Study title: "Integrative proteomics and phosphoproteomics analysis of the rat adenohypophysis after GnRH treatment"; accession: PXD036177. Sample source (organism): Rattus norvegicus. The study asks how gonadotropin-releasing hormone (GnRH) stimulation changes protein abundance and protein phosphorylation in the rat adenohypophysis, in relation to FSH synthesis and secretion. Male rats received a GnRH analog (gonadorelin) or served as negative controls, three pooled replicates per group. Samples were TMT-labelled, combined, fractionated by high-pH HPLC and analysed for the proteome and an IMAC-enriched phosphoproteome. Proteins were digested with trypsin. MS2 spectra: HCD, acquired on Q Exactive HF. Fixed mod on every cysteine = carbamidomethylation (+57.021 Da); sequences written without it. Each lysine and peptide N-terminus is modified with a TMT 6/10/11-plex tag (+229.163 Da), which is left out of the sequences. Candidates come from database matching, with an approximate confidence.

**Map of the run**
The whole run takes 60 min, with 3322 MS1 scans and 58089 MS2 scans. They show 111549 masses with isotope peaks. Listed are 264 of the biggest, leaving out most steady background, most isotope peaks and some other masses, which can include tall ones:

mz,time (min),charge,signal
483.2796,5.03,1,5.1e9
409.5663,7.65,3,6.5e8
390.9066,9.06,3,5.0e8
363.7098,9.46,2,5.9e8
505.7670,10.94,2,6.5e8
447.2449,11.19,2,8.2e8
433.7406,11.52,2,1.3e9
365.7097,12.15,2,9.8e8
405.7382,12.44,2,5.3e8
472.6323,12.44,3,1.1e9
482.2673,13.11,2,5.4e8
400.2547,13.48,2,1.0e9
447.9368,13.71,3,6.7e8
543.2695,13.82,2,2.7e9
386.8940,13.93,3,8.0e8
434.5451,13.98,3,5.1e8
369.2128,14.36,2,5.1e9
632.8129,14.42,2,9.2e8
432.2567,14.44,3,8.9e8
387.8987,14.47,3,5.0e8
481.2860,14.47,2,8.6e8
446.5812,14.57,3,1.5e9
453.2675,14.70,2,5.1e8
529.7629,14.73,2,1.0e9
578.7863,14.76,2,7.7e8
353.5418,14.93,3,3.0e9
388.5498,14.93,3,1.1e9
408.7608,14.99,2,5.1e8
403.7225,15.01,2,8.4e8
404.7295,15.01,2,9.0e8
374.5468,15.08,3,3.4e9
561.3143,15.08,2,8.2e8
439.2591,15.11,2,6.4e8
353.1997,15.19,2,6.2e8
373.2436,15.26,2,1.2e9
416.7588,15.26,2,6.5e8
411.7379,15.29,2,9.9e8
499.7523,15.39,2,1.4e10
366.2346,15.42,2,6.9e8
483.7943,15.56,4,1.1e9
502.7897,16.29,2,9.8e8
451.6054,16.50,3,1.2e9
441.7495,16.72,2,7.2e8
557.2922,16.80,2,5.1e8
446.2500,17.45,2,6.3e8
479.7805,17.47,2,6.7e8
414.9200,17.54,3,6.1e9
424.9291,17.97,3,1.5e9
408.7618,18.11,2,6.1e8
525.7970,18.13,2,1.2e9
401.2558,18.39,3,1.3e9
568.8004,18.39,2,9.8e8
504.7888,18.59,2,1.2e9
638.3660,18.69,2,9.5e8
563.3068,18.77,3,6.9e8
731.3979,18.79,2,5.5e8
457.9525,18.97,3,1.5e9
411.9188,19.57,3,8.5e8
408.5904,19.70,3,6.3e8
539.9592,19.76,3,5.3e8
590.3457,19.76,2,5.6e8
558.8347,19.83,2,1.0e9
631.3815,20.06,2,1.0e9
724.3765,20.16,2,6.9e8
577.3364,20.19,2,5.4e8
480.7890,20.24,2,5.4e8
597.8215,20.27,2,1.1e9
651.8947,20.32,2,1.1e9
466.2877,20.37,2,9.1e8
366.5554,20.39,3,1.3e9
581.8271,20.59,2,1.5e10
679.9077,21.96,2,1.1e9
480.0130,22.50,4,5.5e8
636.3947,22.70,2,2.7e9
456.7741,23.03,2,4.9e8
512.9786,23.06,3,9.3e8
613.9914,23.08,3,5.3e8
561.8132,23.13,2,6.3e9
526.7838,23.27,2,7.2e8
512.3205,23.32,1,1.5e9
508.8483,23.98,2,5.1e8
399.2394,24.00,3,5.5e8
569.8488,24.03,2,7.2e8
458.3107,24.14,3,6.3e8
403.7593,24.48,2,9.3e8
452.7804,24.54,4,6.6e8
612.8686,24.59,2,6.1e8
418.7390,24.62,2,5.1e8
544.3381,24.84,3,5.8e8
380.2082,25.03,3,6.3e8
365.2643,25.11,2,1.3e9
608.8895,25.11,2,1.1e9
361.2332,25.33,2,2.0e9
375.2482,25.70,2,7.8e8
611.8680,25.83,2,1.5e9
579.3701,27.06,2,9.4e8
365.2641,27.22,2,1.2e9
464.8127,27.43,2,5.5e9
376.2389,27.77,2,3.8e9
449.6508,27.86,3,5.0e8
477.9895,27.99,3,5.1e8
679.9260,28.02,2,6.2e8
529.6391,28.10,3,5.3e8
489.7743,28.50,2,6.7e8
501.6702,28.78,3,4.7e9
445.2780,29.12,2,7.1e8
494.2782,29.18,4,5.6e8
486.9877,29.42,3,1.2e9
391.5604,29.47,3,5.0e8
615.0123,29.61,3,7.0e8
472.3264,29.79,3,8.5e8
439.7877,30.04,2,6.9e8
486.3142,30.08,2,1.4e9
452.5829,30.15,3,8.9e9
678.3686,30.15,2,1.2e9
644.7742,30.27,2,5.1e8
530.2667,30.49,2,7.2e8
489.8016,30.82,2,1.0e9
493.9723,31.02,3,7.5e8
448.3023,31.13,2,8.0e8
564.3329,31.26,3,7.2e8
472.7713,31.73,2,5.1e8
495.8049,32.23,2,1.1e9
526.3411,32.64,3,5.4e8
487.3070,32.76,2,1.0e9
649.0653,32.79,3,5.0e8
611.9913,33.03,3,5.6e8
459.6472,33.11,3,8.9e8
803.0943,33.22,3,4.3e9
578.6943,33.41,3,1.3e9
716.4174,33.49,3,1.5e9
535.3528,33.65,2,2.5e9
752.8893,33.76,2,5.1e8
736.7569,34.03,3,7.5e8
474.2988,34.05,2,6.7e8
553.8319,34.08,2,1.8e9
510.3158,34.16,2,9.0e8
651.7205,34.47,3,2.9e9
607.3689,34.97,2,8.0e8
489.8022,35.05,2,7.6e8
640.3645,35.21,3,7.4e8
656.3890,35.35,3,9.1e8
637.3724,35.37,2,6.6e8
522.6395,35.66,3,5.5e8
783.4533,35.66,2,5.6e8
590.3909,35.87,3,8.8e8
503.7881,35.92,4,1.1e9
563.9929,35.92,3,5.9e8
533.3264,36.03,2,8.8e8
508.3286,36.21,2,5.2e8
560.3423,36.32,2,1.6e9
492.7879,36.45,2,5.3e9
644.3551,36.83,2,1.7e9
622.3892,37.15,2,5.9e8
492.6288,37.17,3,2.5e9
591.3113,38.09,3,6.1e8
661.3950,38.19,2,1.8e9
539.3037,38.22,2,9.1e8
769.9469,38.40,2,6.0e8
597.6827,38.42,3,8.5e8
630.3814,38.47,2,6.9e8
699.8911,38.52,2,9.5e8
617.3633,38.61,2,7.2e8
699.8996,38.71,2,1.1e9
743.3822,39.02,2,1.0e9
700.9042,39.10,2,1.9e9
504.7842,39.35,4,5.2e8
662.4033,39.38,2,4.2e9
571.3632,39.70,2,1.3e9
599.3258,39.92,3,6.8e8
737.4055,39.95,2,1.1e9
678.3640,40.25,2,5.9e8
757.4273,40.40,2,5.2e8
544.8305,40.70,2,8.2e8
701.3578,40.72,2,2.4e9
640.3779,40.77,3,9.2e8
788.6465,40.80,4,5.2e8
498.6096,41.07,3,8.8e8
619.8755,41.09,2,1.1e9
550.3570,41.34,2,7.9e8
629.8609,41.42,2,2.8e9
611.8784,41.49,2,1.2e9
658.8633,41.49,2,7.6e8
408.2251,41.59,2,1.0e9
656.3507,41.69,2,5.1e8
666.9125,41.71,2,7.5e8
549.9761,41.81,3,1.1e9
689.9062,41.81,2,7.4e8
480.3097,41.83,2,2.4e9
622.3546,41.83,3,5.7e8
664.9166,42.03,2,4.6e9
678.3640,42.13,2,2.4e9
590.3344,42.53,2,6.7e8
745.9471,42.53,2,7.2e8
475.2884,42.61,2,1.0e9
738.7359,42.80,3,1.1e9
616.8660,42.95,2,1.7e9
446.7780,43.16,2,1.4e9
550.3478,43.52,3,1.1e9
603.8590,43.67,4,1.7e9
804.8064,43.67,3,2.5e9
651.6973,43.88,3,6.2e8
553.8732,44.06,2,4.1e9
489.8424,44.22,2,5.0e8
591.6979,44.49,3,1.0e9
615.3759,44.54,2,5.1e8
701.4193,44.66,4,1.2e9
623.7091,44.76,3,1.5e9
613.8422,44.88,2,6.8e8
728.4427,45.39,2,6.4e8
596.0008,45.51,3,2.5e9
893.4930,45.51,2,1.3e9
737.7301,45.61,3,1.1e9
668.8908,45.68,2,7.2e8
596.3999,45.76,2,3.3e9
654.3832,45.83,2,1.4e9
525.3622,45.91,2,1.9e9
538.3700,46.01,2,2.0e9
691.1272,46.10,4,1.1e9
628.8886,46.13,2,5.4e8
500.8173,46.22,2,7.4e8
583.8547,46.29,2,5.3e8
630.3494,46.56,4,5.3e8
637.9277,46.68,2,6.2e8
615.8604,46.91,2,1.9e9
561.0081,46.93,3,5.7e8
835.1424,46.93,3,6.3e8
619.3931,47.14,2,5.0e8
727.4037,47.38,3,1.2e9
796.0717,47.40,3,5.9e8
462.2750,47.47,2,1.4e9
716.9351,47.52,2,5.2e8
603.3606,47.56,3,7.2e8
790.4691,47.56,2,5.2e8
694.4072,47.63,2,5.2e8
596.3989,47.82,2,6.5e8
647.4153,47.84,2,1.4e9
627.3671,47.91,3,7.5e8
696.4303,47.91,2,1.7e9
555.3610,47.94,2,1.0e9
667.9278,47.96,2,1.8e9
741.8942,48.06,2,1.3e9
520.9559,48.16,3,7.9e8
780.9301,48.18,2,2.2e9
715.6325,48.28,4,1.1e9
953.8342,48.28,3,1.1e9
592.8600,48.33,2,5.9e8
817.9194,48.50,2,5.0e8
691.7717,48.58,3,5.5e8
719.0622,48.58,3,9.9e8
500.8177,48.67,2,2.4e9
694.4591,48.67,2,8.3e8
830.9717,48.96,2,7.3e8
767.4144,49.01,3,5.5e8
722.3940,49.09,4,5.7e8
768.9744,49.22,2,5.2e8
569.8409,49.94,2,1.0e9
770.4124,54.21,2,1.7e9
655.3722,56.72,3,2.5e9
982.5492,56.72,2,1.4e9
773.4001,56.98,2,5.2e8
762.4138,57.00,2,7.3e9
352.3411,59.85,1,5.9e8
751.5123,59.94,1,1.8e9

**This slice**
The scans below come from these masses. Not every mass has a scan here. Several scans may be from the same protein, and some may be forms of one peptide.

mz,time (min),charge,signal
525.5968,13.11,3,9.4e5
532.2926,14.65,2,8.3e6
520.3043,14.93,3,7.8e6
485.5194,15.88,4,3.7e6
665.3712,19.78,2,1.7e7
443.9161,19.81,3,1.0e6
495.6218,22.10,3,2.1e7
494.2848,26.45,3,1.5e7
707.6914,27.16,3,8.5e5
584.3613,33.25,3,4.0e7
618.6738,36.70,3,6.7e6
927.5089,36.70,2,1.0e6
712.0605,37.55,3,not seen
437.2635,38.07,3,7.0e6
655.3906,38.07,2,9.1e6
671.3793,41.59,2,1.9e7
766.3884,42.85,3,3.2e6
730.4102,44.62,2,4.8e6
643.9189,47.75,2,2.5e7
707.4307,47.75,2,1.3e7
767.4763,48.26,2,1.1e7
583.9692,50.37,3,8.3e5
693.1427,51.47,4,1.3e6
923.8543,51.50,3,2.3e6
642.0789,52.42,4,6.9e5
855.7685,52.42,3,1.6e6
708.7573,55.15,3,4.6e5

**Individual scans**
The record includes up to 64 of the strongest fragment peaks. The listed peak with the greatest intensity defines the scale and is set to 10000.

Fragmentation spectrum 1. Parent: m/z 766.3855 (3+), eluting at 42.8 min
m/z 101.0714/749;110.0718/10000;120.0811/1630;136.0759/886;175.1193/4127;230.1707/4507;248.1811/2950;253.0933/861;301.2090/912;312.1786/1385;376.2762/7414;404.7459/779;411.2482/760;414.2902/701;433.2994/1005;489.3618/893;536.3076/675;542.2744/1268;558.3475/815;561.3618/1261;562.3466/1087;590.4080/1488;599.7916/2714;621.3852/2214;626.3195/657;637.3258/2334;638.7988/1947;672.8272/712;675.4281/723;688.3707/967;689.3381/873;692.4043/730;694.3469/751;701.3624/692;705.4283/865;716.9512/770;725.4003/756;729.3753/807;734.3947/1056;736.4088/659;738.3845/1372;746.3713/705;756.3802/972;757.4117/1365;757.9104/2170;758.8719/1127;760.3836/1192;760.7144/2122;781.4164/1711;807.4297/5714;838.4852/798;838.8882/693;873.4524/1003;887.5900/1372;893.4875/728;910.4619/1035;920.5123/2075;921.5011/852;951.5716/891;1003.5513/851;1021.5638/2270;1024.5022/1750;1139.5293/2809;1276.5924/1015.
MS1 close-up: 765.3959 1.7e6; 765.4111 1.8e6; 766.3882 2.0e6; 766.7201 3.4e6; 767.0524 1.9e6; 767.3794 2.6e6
Peak annotations:
  110.0718 imm. H
  120.0811 imm. F
  175.1193 y1
  230.1707 intact tag
  253.0933 internal-HD
  301.2090 b1
  312.1786 y2
  411.2482 y3
  414.2902 b2
  561.3618 b3
  621.3852 y5
  637.3258 b9^2
  638.7988 y10^2
  692.4043 b4
  694.3469 b10^2
  758.8719 b11^2
  760.3836 parent-18^3
  760.7144 parent-17^3
  781.4164 y6
  807.4297 b5
  838.8882 b12^2
  910.4619 y7
  920.5123 b6
  1003.5513 b7-18
  1021.5638 b7
  1024.5022 y8
  1139.5293 y9
  1276.5924 y10
Proposed sequence: ALFMDITHDNECPIVHR
Certainty: 99%
From: Glycogen debranching enzyme (Agl, A6HVA9)

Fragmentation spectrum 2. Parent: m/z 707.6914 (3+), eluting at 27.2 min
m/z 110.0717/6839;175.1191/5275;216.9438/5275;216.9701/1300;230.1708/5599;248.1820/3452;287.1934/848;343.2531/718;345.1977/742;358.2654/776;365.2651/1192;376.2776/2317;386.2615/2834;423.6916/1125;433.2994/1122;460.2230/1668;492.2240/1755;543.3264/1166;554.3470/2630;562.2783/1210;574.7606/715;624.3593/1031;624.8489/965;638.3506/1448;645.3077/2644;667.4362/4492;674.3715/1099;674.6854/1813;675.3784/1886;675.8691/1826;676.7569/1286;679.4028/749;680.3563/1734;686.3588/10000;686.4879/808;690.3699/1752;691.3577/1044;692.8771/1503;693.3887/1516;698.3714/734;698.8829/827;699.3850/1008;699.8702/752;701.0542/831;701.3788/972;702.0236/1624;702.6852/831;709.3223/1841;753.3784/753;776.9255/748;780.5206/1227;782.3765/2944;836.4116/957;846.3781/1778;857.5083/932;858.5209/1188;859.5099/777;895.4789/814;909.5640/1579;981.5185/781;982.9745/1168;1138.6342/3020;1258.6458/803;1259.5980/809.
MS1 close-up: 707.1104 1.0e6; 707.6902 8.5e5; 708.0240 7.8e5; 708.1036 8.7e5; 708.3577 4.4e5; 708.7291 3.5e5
Peak annotations:
  110.0717 imm. H
  175.1191 y1
  230.1708 intact tag
  287.1934 b1
  358.2654 a2
  386.2615 b2
  423.6916 y6^2
  460.2230 y7-64^2
  492.2240 y7^2
  554.3470 b4
  562.2783 y4
  638.3506 b10^2
  667.4362 b5
  686.3588 parent-64^3
  698.3714 b11-17^2
  702.0236 parent-17^3
  780.5206 b6
  782.3765 y6-64
  846.3781 y6
  909.5640 b7
  1138.6342 b9
Proposed sequence: GVPALIENDHHM(+15.99)NCIR
Certainty: 99%
From: Glycogen debranching enzyme (Agl, A6HVA9)

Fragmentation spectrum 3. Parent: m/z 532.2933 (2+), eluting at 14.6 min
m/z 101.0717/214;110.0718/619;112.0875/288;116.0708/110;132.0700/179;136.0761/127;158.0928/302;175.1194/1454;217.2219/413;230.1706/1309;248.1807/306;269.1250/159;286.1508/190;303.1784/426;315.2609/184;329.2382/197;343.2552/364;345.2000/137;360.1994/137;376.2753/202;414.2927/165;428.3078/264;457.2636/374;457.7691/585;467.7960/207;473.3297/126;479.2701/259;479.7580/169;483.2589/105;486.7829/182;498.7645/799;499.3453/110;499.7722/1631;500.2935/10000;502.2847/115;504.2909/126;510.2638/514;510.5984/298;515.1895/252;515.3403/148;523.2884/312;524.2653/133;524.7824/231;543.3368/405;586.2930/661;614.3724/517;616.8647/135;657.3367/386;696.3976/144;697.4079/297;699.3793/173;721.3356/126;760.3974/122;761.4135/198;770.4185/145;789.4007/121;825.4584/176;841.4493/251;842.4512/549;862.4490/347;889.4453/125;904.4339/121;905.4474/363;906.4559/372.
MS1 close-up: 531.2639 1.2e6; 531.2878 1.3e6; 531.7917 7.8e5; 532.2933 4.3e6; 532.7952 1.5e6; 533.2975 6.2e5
Peak annotations:
  101.0717 imm. Q
  112.0875 imm. R-17
  158.0928 y1-17
  175.1194 y1
  230.1706 intact tag
  286.1508 y2-17
  303.1784 y2
  315.2609 a1
  343.2552 b1
  414.2927 b2
  500.2935 parent-64^2
  515.3403 a3
  523.2884 parent-18^2
  543.3368 b3
  586.2930 y5-64
  614.3724 b4
  657.3367 y6-64
  697.4079 b5-64
  721.3356 y6
  761.4135 b5
Proposed sequence: LAEAM(+15.99)QR
Certainty: 99%
From: Ac2-233 (Igtp, Q7TPJ1)

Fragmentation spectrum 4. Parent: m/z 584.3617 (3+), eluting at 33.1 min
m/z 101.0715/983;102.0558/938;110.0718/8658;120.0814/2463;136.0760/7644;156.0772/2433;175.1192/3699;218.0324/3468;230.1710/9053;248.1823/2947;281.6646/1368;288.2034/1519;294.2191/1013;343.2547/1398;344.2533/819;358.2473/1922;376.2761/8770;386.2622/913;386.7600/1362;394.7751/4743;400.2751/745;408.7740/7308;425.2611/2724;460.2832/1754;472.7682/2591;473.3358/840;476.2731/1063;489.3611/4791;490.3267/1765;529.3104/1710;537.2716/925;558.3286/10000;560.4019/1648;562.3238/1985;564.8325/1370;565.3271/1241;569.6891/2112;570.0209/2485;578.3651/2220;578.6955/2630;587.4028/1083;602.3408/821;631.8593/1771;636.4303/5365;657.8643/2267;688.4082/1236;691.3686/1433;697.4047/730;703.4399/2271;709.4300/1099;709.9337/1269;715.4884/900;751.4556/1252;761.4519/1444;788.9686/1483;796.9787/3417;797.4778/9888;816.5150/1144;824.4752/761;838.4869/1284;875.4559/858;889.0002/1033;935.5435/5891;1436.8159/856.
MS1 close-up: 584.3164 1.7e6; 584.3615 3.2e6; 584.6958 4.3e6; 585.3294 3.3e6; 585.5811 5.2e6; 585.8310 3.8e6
Peak annotations:
  101.0715 imm. Q
  120.0814 imm. F
  230.1710 intact tag
  294.2191 b1^2
  358.2473 b2^2
  376.2761 y1
  408.7740 b3^2
  489.3611 y2
  558.3286 b6^2
  578.3651 parent-18^3
  578.6955 parent-18^3 M+1
  631.8593 b7^2
  636.4303 y3
  688.4082 b8^2
  715.4884 b2
  751.4556 y4
  838.4869 y5
  935.5435 y6
Proposed sequence: KQTPSDFLK
Certainty: 99%
From: U6 snRNA-associated Sm-like protein LSm6 (Lsm6, A6IBZ0)
Further peaks fit a co-eluting peptide: IFVGGIKEDTEEHHLR, 4+, precursor 585.33. Ions: y1 175.1192, y2 288.2034, y3 425.2611, b2 490.3267, y4 562.3238, y5 691.3686, b5 703.4399, b6 816.5150

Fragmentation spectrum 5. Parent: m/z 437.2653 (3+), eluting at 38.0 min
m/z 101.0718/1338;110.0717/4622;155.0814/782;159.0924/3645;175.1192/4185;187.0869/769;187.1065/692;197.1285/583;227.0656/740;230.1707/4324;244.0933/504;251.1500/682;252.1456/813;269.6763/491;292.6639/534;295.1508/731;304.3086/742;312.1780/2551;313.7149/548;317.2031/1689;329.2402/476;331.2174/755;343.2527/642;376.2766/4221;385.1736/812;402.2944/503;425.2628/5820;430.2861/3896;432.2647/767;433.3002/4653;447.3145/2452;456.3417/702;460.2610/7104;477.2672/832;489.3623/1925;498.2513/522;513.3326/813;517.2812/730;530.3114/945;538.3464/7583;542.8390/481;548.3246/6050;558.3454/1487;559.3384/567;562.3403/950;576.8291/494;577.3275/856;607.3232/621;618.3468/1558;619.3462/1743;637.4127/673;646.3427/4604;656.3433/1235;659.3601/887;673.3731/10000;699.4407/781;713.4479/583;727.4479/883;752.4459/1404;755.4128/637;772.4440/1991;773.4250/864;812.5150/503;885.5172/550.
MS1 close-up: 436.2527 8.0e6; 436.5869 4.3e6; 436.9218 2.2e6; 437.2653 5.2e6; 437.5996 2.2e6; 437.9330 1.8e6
Peak annotations:
  101.0718 imm. Q
  110.0717 imm. H
  175.1192 y1
  230.1707 intact tag
  244.0933 internal-QD
  251.1500 internal-LH
  269.6763 y4^2
  295.1508 y2-17
  312.1780 y2
  317.2031 b1
  402.2944 a2
  425.2628 y3
  430.2861 b2
  538.3464 y4
  558.3454 b3
  559.3384 b8-18^2
  637.4127 y5
  656.3433 b4-17
  673.3731 b4
  752.4459 y6
  755.4128 b5-17
  772.4440 b5
  885.5172 b6
Proposed sequence: SLQDVLLHR
Certainty: 99%
From: Dual serine/threonine and tyrosine protein kinase (Dstyk, Q6XUX2)

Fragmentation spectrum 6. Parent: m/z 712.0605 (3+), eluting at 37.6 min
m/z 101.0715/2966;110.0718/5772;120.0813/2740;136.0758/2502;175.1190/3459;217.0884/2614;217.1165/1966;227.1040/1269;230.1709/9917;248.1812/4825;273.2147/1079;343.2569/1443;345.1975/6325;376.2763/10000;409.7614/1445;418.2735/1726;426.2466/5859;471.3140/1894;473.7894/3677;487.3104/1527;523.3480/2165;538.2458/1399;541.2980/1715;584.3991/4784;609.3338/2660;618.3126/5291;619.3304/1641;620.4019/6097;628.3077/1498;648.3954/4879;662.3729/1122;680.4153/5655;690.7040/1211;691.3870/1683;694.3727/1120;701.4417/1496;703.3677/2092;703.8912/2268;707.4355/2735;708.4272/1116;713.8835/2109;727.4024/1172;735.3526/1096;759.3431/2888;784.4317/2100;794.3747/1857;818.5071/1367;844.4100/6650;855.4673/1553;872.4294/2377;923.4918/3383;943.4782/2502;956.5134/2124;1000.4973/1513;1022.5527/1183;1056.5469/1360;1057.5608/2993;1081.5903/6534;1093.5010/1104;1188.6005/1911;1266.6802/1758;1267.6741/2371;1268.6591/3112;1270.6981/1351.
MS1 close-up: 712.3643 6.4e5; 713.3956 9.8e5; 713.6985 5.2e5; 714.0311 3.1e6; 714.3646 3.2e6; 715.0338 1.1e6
Peak annotations:
  101.0715 imm. Q
  110.0718 imm. H
  175.1190 y1
  230.1709 intact tag
  409.7614 b5^2
  471.3140 b2
  473.7894 b6^2
  584.3991 b3
  727.4024 y7
  784.4317 y8
  818.5071 b5
  855.4673 y9
  956.5134 y10
  1057.5608 y11
  1188.6005 y12
Proposed sequence: QILPHQMTTAGPVLGEGR
Certainty: 99%
From: F-box/WD repeat-containing protein 5 (Fbxw5, Q4KLI9)

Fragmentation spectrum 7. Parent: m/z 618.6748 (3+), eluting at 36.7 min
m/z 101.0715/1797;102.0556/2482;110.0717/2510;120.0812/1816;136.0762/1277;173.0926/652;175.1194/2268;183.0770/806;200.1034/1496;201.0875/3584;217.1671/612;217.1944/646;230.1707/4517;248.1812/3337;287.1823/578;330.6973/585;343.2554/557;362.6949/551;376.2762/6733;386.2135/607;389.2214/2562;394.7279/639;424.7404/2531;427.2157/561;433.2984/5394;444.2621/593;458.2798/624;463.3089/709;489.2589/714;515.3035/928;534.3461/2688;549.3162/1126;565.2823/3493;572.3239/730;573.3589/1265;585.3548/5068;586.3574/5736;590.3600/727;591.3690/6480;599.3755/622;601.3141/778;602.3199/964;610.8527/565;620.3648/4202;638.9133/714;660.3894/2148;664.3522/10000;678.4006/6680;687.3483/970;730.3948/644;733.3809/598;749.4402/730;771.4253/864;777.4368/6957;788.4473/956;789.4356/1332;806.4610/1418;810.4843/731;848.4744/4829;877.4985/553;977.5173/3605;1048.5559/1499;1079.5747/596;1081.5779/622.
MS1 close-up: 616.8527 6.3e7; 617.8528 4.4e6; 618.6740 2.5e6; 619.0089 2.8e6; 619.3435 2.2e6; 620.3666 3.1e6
Peak annotations:
  101.0715 imm. Q
  136.0762 imm. Y
  173.0926 internal-AQ(+0.98)-28
  200.1034 internal-AQ
  201.0875 internal-AQ(+0.98)
  230.1707 intact tag
  287.1823 y4-18^2
  330.6973 y5-18^2
  376.2762 y1
  394.7279 y6-18^2
  433.2984 y2
  534.3461 y3
  565.2823 b3
  573.3589 y4-18
  591.3690 y4
  660.3894 y5-18
  664.3522 b4
  678.4006 y5
  749.4402 a5
  777.4368 b5
  788.4473 y6-18
  789.4356 y6-17
  806.4610 y6
  848.4744 b6
  877.4985 y7
  977.5173 b7
  1048.5559 b8
Proposed sequence: GYDVIAQ(+0.98)AQSGTGK
Certainty: 99%
From: Eukaryotic initiation factor 4A-II (Eif4a2, Q5RKI1)

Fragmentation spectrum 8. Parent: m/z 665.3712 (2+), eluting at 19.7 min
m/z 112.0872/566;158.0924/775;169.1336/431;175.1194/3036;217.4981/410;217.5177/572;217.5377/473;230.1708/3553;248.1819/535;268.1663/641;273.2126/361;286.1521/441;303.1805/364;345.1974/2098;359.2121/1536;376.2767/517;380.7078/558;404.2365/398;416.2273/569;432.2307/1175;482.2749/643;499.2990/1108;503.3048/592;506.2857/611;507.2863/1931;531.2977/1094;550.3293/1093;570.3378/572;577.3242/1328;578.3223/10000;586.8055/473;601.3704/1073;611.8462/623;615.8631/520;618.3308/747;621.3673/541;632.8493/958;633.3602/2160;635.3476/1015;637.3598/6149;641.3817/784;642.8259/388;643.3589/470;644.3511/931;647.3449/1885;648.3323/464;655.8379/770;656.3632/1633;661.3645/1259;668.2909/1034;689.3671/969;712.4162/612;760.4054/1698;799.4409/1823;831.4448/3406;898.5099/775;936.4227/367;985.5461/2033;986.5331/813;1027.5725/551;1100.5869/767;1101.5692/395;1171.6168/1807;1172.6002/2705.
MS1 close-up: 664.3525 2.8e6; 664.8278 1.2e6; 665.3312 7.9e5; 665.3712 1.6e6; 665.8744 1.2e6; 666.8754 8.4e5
Peak annotations:
  112.0872 imm. R-17
  158.0924 y1-17
  175.1194 y1
  230.1708 intact tag
  268.1663 internal-APV
  286.1521 y3-17
  303.1805 y3
  345.1974 b1
  404.2365 a2
  432.2307 b2
  482.2749 y5-17
  499.2990 y5
  503.3048 a3
  531.2977 b3
  570.3378 y6
  618.3308 b4
  641.3817 y7
  656.3632 parent-18^2
  689.3671 b5
  712.4162 y8
  760.4054 b6
  799.4409 y9
  831.4448 b7
  898.5099 y10
  985.5461 y11
  1027.5725 b9
Proposed sequence: DSVSAAAPVAGR
Certainty: 99%
From: Rho GTPase-activating protein 17 (Arhgap17, Q99N37)

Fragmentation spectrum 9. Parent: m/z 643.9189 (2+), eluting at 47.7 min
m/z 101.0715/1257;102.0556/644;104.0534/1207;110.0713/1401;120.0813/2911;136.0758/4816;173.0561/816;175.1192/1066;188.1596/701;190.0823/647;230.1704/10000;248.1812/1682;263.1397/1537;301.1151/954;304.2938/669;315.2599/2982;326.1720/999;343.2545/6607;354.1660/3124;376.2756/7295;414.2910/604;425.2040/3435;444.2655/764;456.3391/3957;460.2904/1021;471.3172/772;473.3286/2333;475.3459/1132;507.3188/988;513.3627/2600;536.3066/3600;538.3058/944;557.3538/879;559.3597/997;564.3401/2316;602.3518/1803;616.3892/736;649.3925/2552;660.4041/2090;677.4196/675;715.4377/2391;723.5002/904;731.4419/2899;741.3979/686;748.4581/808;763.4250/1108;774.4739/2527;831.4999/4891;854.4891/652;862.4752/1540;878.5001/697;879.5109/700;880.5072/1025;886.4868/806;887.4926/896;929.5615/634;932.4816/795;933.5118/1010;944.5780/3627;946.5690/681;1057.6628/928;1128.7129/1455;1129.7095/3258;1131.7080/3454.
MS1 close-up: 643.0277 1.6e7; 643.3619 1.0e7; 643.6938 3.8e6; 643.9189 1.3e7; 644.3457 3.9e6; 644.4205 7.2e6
Peak annotations:
  104.0534 imm. M
  230.1704 intact tag
  315.2599 a1
  343.2545 b1
  376.2756 y1
  456.3391 b2
  507.3188 y2
  513.3627 b3
  564.3401 y3
  660.4041 y4-17
  677.4196 y4
  723.5002 b5
  774.4739 y5
  831.4999 y6
  944.5780 y7
Proposed sequence: LLGPLGMK
Certainty: 99%
From: Glycogen debranching enzyme (Agl, A6HVA9)
Further peaks fit a co-eluting peptide: ALMGLYNGQVLCK, 3+, precursor 642.37. Ions: b2 414.2910, y2 536.3066, b4 602.3518, y3 649.3925, b5 715.4377, y4 748.4581, b6 878.5001

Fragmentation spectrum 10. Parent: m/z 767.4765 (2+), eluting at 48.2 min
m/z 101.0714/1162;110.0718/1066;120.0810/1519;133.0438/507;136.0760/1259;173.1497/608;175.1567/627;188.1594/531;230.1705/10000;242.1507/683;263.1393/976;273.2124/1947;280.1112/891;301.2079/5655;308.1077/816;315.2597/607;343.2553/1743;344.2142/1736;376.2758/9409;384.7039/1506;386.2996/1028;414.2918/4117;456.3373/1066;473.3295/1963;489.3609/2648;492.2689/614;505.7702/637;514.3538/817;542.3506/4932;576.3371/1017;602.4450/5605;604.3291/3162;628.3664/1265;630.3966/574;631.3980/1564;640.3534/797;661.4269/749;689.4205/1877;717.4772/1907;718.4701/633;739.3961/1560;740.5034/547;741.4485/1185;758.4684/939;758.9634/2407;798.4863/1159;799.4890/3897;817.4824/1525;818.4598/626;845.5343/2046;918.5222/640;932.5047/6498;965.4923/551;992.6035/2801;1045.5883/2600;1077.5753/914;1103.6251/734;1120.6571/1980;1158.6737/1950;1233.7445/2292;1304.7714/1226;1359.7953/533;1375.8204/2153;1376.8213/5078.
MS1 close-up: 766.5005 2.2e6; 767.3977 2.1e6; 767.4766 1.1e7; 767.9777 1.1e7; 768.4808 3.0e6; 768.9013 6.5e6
Peak annotations:
  101.0714 imm. Q
  120.0810 imm. F
  230.1705 intact tag
  242.1507 internal-LQ
  273.2124 a1
  301.2079 b1
  376.2758 y1
  386.2996 a2
  414.2918 b2
  489.3609 y2
  514.3538 a3
  542.3506 b3
  602.4450 y3
  661.4269 a4
  689.4205 b4
  717.4772 y4
  758.4684 parent-18^2
  758.9634 parent-17^2
  817.4824 b5
  845.5343 y5
  932.5047 b6
  992.6035 y6
  1045.5883 b7
  1103.6251 y7-17
  1120.6571 y7
  1158.6737 b8
  1233.7445 y8
Proposed sequence: ALQFQDLIK
Certainty: 99%
From: Ac2-233 (Igtp, Q7TPJ1)

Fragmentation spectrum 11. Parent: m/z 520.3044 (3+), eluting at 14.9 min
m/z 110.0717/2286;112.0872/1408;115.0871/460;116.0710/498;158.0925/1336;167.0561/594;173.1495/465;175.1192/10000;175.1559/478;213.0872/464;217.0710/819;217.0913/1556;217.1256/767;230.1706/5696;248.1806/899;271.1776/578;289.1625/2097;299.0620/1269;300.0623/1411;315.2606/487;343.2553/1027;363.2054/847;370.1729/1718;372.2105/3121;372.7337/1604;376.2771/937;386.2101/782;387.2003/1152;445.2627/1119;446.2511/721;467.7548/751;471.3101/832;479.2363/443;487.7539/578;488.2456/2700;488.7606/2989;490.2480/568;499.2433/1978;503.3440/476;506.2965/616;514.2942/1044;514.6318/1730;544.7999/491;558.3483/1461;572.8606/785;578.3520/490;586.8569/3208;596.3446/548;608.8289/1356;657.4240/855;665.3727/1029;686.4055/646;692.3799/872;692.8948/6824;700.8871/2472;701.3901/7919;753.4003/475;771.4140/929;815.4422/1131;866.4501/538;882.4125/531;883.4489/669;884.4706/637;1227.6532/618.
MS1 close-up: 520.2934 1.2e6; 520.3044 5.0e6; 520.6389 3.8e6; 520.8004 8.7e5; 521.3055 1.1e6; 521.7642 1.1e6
Peak annotations: no ion series assigned
Proposed sequence: no confident match

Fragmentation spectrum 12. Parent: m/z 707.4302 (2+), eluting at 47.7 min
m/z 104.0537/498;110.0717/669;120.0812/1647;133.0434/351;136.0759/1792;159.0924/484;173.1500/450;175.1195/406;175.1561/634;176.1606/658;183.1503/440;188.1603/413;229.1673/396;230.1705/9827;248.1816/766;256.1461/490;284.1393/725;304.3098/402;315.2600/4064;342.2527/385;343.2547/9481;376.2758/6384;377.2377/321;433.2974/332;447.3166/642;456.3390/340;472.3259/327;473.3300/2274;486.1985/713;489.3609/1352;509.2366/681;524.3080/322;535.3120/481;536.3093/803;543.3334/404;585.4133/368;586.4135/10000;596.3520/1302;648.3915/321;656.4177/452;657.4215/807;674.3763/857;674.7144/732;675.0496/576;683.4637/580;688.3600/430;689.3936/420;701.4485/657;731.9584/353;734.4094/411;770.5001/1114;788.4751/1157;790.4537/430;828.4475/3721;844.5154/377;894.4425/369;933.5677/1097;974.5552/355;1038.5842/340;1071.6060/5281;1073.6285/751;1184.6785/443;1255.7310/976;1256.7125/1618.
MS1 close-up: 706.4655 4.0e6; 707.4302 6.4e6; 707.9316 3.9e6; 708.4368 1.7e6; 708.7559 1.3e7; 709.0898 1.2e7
Peak annotations:
  159.0924 imm. W
  230.1705 intact tag
  256.1461 internal-PW-28
  284.1393 internal-PW
  315.2600 a1
  343.2547 b1
  376.2758 y1
  486.1985 internal-PWSD
  489.3609 y2
  536.3093 y7^2
  586.4135 y3
  788.4751 y5
  828.4475 b5
  974.5552 y6
  1038.5842 b7
  1071.6060 y7
Proposed sequence: LPWSDPLK
Certainty: 99%
From: THUMP domain containing 3 (Thumpd3, A0A8I6A2Z6)

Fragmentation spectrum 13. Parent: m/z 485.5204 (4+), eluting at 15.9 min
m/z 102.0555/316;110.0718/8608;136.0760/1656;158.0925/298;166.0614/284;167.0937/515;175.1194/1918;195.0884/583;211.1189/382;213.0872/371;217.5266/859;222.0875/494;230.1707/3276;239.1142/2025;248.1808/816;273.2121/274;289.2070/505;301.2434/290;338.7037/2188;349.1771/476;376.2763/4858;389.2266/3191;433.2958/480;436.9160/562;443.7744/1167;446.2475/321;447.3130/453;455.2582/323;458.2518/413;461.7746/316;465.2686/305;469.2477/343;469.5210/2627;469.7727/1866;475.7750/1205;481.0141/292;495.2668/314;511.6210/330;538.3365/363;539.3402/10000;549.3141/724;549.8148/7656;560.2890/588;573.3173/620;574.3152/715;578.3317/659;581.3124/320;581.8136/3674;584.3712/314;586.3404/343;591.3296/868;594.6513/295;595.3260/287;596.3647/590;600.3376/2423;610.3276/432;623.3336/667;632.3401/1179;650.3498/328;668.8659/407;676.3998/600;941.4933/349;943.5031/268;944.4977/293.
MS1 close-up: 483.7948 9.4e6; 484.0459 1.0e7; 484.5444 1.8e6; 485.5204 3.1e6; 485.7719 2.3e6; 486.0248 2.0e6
Peak annotations:
  102.0555 imm. E
  110.0718 imm. H
  136.0760 imm. Y
  211.1189 internal-TH-28
  213.0872 internal-PD
  230.1707 intact tag
  239.1142 internal-TH
  289.2070 a1
  338.7037 y3^2
  376.2763 y1
  389.2266 y4^2
  469.5210 parent-64^4
  469.7727 parent-64^4 M+1
  475.7750 b4^2
  481.0141 parent-18^4
  495.2668 y6^2
  539.3402 y2
  581.8136 b6^2
  623.3336 b7-18^2
  632.3401 b7^2
  676.3998 y3
Proposed sequence: SM(+15.99)EKPDTHYK
Certainty: 99%
From: Ac2-233 (Igtp, Q7TPJ1)

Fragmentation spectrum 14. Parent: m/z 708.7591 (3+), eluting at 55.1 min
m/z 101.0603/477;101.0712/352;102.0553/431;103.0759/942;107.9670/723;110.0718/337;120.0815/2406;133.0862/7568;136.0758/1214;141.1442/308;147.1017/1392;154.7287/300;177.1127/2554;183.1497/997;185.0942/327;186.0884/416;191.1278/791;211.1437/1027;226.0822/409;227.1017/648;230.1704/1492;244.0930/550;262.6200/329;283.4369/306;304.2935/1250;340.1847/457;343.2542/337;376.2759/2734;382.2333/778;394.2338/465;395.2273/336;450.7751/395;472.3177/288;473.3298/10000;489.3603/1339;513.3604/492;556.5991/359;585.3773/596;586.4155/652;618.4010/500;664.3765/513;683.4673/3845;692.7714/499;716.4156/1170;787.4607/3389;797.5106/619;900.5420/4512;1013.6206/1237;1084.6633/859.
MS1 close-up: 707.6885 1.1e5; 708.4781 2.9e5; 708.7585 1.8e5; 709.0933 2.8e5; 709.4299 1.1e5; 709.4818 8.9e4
Peak annotations:
  102.0553 imm. E
  183.1497 internal-PL-28
  186.0884 internal-AN
  211.1437 internal-PL
  226.0822 internal-NE-18
  230.1704 intact tag
  244.0930 internal-NE
  343.2542 b1
  376.2759 y1
  473.3298 y2
  585.3773 b3
  586.4155 y3
  683.4673 y4
  716.4156 b4
  787.4607 b5
  797.5106 y5
  900.5420 b6
  1013.6206 b7
  1084.6633 b8
Proposed sequence: IEIMALIANENPLPK
Certainty: 99%
From: Murinoglobulin 2 (Mug1, A0A8I6AJZ9)

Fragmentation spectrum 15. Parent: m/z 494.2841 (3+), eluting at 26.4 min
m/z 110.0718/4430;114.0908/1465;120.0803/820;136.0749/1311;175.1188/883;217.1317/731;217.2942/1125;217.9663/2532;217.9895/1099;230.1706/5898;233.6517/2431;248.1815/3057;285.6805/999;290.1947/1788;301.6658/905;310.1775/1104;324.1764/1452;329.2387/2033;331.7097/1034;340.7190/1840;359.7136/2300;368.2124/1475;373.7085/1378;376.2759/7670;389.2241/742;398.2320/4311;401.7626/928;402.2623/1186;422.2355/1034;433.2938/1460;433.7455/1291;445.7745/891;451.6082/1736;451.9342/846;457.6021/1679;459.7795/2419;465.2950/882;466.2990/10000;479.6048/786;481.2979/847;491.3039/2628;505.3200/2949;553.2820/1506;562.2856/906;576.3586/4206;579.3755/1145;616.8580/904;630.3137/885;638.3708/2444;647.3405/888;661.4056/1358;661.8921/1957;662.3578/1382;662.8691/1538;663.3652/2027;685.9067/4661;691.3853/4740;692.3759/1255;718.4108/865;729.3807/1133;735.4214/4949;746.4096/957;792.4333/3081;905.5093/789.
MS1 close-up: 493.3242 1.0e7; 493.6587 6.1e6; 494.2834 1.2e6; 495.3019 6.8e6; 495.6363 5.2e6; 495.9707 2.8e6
Peak annotations:
  120.0803 imm. F
  230.1706 intact tag
  324.1764 b3^2
  368.2124 y4^2
  373.7085 b4^2
  376.2759 y1
  422.2355 b5^2
  491.3039 y2
  553.2820 b7^2
  630.3137 b3-17
  638.3708 y3
  647.3405 b3
  729.3807 b4-17
  735.4214 y4
  746.4096 b4
Proposed sequence: RCTVPFDK
Certainty: 99%
From: SRA stem-loop-interacting RNA-binding protein, mitochondrial (Slirp, D4A4W6)

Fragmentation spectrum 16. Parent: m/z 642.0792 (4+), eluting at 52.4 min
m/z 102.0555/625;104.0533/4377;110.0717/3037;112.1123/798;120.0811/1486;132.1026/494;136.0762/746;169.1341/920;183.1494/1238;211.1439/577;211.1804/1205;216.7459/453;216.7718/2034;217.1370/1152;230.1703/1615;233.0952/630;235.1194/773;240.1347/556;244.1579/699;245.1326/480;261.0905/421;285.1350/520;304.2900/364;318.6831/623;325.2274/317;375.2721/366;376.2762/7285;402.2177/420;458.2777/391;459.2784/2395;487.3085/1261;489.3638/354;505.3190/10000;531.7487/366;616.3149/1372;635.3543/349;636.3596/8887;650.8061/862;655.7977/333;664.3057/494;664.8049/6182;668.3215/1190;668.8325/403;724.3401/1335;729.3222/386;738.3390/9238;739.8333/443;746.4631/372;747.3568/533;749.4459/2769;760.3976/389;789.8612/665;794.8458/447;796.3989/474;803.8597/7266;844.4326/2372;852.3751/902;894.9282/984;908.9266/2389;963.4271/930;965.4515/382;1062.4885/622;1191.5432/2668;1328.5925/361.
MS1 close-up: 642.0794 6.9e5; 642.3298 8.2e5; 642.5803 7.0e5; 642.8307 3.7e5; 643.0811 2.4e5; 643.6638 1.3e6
Peak annotations:
  102.0555 imm. E
  104.0533 imm. M
  110.0717 imm. H
  120.0811 imm. F
  183.1494 internal-PI-28
  211.1439 internal-PI
  217.1370 internal-LM-28
  230.1703 intact tag
  233.0952 internal-ME-28
  244.1579 y2-18^2
  245.1326 internal-LM
  261.0905 internal-ME
  285.1350 internal-HF
  318.6831 y3^2
  376.2762 y1
  402.2177 b2
  487.3085 y2-18
  505.3190 y2
  616.3149 b4
  636.3596 y3
  655.7977 b10-18^2
  664.8049 b10^2
  738.3390 b11^2
  747.3568 b5
  749.4459 y4
  794.8458 b12-18^2
  803.8597 b12^2
  908.9266 b14^2
  963.4271 b7
  1062.4885 b8
  1191.5432 b9
  1328.5925 b10
Proposed sequence: GDVDMSEVEHFMPILMEK
Certainty: 99%
From: AP-1 complex subunit mu-1 (Ap1m1, Q32Q06)

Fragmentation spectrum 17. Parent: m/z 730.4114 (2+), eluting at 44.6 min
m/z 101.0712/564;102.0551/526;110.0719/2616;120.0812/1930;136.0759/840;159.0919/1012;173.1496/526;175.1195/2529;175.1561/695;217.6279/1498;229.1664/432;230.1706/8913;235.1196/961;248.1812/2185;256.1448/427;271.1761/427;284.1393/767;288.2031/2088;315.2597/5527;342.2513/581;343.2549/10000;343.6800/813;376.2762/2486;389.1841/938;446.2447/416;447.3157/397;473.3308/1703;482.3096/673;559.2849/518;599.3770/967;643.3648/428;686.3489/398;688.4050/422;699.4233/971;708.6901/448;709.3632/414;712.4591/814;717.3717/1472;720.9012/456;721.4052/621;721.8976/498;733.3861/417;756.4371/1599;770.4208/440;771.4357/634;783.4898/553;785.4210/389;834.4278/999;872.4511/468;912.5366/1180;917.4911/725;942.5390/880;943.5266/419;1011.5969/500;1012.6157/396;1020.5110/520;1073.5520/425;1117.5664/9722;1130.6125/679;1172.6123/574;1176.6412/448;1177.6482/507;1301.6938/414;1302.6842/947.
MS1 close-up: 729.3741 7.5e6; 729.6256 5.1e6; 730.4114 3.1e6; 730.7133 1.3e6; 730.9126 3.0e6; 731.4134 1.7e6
Peak annotations:
  102.0551 imm. E
  159.0919 imm. W
  175.1195 y1
  230.1706 intact tag
  256.1448 internal-PW-28
  271.1761 y2-17
  284.1393 internal-PW
  288.2031 y2
  315.2597 a1
  343.2549 b1
  559.2849 y10^2
  721.4052 parent-18^2
  721.8976 parent-17^2
  733.3861 y7
  834.4278 y8
  1020.5110 y9
  1117.5664 y10
  1172.6123 b9
Proposed sequence: IPWTAASSELR
Certainty: 99%
From: SRA stem-loop-interacting RNA-binding protein, mitochondrial (Slirp, D4A4W6)

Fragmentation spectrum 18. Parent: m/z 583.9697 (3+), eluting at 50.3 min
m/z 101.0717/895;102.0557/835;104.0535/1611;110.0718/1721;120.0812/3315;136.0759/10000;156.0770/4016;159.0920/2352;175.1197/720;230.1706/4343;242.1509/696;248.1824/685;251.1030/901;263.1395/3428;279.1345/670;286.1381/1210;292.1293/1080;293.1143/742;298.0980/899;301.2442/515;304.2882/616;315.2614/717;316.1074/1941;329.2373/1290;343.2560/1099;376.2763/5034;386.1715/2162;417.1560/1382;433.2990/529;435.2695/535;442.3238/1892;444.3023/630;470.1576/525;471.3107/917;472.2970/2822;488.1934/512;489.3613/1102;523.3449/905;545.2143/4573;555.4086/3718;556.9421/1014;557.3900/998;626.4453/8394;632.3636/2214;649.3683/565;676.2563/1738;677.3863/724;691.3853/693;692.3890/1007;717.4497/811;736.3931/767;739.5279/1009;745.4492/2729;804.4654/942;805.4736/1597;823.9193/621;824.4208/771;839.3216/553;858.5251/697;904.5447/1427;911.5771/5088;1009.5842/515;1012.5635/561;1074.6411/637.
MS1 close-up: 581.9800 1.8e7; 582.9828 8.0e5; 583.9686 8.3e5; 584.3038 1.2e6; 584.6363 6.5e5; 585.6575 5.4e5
Peak annotations:
  104.0535 imm. M
  110.0718 imm. H
  136.0759 imm. Y
  156.0770 y1
  230.1706 intact tag
  242.1509 internal-ALG
  286.1381 internal-LGD
  298.0980 y2-18
  301.2442 a1
  316.1074 y2
  329.2373 b1
  417.1560 y3
  442.3238 b2
  488.1934 y4
  545.2143 y5
  555.4086 b3
  626.4453 b4
  676.2563 y6
  739.5279 b5
  839.3216 y7
  911.5771 b7
  1074.6411 b8
Proposed sequence: VILALGDYMGATCH
Certainty: 99%
From: Eukaryotic initiation factor 4A-II (Eif4a2, Q5RKI1)

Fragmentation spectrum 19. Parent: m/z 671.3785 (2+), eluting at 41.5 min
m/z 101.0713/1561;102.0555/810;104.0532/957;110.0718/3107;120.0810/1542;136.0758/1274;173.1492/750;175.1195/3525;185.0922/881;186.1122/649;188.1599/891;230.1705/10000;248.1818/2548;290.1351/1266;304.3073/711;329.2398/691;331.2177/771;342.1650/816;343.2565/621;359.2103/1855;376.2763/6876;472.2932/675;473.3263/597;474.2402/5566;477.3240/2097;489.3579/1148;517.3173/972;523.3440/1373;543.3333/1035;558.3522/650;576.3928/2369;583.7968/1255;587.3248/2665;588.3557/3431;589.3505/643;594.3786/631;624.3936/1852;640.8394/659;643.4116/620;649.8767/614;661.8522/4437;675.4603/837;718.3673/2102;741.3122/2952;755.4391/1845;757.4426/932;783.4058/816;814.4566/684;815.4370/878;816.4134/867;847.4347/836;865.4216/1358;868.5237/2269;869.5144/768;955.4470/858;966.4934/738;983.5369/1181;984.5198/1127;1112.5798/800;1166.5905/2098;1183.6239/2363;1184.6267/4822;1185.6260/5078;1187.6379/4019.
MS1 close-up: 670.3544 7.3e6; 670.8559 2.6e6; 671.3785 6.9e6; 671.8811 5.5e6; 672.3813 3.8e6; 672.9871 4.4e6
Peak annotations:
  102.0555 imm. E
  104.0532 imm. M
  120.0810 imm. F
  230.1705 intact tag
  331.2177 a1
  359.2103 b1
  376.2763 y1
  474.2402 b2
  477.3240 y2
  587.3248 b3
  624.3936 y3
  718.3673 b4
  755.4391 y4
  847.4347 b5-18
  865.4216 b5
  868.5237 y5
  966.4934 b6
  983.5369 y6
Proposed sequence: EDLMFTK
Certainty: 99%
From: Ac2-233 (Igtp, Q7TPJ1)

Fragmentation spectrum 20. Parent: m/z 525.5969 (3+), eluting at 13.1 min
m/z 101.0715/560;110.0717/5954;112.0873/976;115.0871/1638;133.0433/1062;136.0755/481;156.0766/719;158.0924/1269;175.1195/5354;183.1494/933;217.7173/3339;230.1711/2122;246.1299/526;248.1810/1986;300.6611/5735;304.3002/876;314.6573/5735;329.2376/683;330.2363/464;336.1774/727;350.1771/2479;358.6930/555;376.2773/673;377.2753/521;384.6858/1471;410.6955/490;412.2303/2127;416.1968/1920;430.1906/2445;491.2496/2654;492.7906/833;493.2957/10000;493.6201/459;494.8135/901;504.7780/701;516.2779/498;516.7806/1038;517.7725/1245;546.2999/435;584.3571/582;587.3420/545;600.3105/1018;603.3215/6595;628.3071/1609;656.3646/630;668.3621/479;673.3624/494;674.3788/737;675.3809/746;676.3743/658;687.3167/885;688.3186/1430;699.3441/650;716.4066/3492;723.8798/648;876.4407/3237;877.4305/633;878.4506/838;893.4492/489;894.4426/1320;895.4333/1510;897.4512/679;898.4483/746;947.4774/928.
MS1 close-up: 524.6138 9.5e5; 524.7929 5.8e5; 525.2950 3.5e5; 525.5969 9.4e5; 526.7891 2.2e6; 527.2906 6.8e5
Peak annotations:
  110.0717 imm. H
  112.0873 imm. R-17
  133.0433 imm. C(cam)
  158.0924 y1-17
  175.1195 y1
  230.1711 intact tag
  314.6573 b3^2
  350.1771 b4^2
  430.1906 b5^2
  491.2496 b2
  546.2999 y5
  600.3105 a3
  603.3215 y6
  628.3071 b3
  699.3441 b4
  716.4066 y7
  876.4407 y8
  947.4774 y9
Proposed sequence: TCHACIGGTNVR
Certainty: 99%
From: Eukaryotic initiation factor 4A-II (Eif4a2, Q5RKI1)

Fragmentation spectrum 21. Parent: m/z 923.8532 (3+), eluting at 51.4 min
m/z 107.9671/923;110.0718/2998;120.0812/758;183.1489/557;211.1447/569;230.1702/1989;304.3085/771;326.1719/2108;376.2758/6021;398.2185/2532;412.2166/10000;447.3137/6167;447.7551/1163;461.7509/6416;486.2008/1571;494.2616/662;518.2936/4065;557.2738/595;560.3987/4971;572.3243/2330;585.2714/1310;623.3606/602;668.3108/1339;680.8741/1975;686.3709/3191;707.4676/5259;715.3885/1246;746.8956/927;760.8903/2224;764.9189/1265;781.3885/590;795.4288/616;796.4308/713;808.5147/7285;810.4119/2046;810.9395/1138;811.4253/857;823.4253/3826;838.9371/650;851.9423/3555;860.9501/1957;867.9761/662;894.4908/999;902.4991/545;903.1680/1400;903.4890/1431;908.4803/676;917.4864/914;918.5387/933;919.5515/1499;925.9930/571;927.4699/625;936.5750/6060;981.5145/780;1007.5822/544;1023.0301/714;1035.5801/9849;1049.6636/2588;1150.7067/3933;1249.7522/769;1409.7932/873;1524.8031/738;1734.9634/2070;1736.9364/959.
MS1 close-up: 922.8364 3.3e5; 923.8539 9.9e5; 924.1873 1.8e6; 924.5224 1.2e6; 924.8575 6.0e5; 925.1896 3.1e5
Peak annotations:
  110.0718 imm. H
  120.0812 imm. F
  183.1489 internal-LP-28
  211.1447 internal-LP
  230.1702 intact tag
  326.1719 internal-PLD
  376.2758 y1
  412.2166 b6^2
  447.3137 y2
  461.7509 b7^2
  486.2008 internal-PLDC
  518.2936 b8^2
  560.3987 y3
  572.3243 b4
  585.2714 internal-PLDCV
  623.3606 b10^2
  680.8741 b11^2
  686.3709 b5
  707.4676 y4
  760.8903 b12^2
  795.4288 a6
  808.5147 y5
  810.9395 y12-17^2
  823.4253 b6
  851.9423 b14-18^2
  860.9501 b14^2
  867.9761 y13^2
  908.4803 b15-18^2
  917.4864 b15^2
  919.5515 y6-17
  936.5750 y6
  981.5145 b16^2
  1007.5822 a8
  1023.0301 b17-18^2
  1035.5801 b8
  1049.6636 y7
  1150.7067 y8
  1409.7932 y10
  1734.9634 y13
Proposed sequence: VGADNHVLPLDCVTLQTFLAK
Certainty: 99%
From: Glycogen debranching enzyme (Agl, A6HVA9)

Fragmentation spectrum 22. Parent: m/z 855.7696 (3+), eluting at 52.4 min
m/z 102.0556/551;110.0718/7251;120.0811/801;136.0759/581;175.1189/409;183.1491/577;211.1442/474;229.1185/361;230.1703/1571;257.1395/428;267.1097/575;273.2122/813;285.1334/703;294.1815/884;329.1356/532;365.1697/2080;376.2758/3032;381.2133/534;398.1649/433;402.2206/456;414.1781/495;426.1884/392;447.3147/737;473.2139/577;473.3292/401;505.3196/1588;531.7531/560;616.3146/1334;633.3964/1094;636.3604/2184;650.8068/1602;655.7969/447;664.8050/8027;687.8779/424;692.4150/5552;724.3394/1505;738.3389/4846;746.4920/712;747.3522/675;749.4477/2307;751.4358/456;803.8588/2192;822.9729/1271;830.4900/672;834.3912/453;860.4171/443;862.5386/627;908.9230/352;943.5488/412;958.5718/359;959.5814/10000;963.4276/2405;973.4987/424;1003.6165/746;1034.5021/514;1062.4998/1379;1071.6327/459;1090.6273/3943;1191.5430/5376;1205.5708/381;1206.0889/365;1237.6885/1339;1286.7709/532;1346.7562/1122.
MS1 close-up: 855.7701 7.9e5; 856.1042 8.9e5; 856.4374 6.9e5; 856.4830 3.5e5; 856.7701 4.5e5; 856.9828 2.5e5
The same neutral mass as scan 16, in a different charge state and at about the same time. The peaks in common include scan 16's b10^2, b11^2, b12^2, b14^2, y1, y2, y3 and y4.
Peak annotations:
  102.0556 imm. E
  110.0718 imm. H
  120.0811 imm. F
  183.1491 internal-PI-28
  211.1442 internal-PI
  229.1185 internal-EV
  230.1703 intact tag
  257.1395 internal-HF-28
  267.1097 internal-EH
  285.1334 internal-HF
  376.2758 y1
  402.2206 b2
  414.1781 internal-EHF
  505.3196 y2
  616.3146 b4
  636.3604 y3
  655.7969 b10-18^2
  664.8050 b10^2
  687.8779 y9^2
  738.3389 b11^2
  747.3522 b5
  749.4477 y4
  803.8588 b12^2
  834.3912 b6
  862.5386 y5
  908.9230 b14^2
  959.5814 y6
  963.4276 b7
  1034.5021 a8
  1062.4998 b8
  1090.6273 y7
  1191.5430 b9
  1237.6885 y8
Proposed sequence: GDVDMSEVEHFMPILMEK
Certainty: 99%
From: AP-1 complex subunit mu-1 (Ap1m1, Q32Q06)

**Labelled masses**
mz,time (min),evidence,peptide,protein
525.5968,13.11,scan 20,TCHACIGGTNVR,Eif4a2
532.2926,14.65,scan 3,LAEAM(+15.99)QR,Igtp
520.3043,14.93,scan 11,unassigned,-
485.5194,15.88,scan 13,SM(+15.99)EKPDTHYK,Igtp
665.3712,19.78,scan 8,DSVSAAAPVAGR,Arhgap17
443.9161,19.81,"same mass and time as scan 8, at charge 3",DSVSAAAPVAGR,Arhgap17
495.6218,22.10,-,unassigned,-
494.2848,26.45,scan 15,RCTVPFDK,Slirp
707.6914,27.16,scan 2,GVPALIENDHHM(+15.99)NCIR,Agl
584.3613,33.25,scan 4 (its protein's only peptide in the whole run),KQTPSDFLK,Lsm6 (rests on one peptide)
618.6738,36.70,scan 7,GYDVIAQ(+0.98)AQSGTGK,Eif4a2
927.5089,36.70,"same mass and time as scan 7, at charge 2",GYDVIAQ(+0.98)AQSGTGK,Eif4a2
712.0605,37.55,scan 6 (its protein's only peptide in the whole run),QILPHQMTTAGPVLGEGR,Fbxw5 (rests on one peptide)
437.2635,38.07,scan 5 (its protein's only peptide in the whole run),SLQDVLLHR,Dstyk (rests on one peptide)
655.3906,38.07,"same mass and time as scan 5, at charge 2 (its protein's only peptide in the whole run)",SLQDVLLHR,Dstyk (rests on one peptide)
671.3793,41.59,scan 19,EDLMFTK,Igtp
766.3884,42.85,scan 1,ALFMDITHDNECPIVHR,Agl
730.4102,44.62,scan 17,IPWTAASSELR,Slirp
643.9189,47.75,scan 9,LLGPLGMK,Agl
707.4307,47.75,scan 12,LPWSDPLK,Thumpd3
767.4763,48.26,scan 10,ALQFQDLIK,Igtp
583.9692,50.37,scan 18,VILALGDYMGATCH,Eif4a2
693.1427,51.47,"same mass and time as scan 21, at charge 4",VGADNHVLPLDCVTLQTFLAK,Agl
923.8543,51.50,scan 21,VGADNHVLPLDCVTLQTFLAK,Agl
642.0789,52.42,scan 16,GDVDMSEVEHFMPILMEK,Ap1m1
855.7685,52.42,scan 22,GDVDMSEVEHFMPILMEK,Ap1m1
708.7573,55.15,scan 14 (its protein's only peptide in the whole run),IEIMALIANENPLPK,Mug1 (rests on one peptide)

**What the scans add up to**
- Scans 1, 2, 9 and 21: 4 peptides of Glycogen debranching enzyme (Agl, A6HVA9). These scans cover residues 115-135, 270-285, 619-635 and 1408-1415 of its 1532 residues.
- Scans 3, 10, 13 and 19: 4 peptides of Ac2-233 (Igtp, Q7TPJ1). These scans cover residues 691-697, 798-804, 853-861 and 1374-1383 of its 1431 residues.
- Scans 7, 18 and 20: 3 peptides of Eukaryotic initiation factor 4A-II (Eif4a2, Q5RKI1). These scans cover residues 70-83 and 120-142 of its 407 residues.
- Scans 15 and 17: 2 peptides of SRA stem-loop-interacting RNA-binding protein, mitochondrial (Slirp, D4A4W6). These scans cover residues 71-81 and 92-99 of its 156 residues.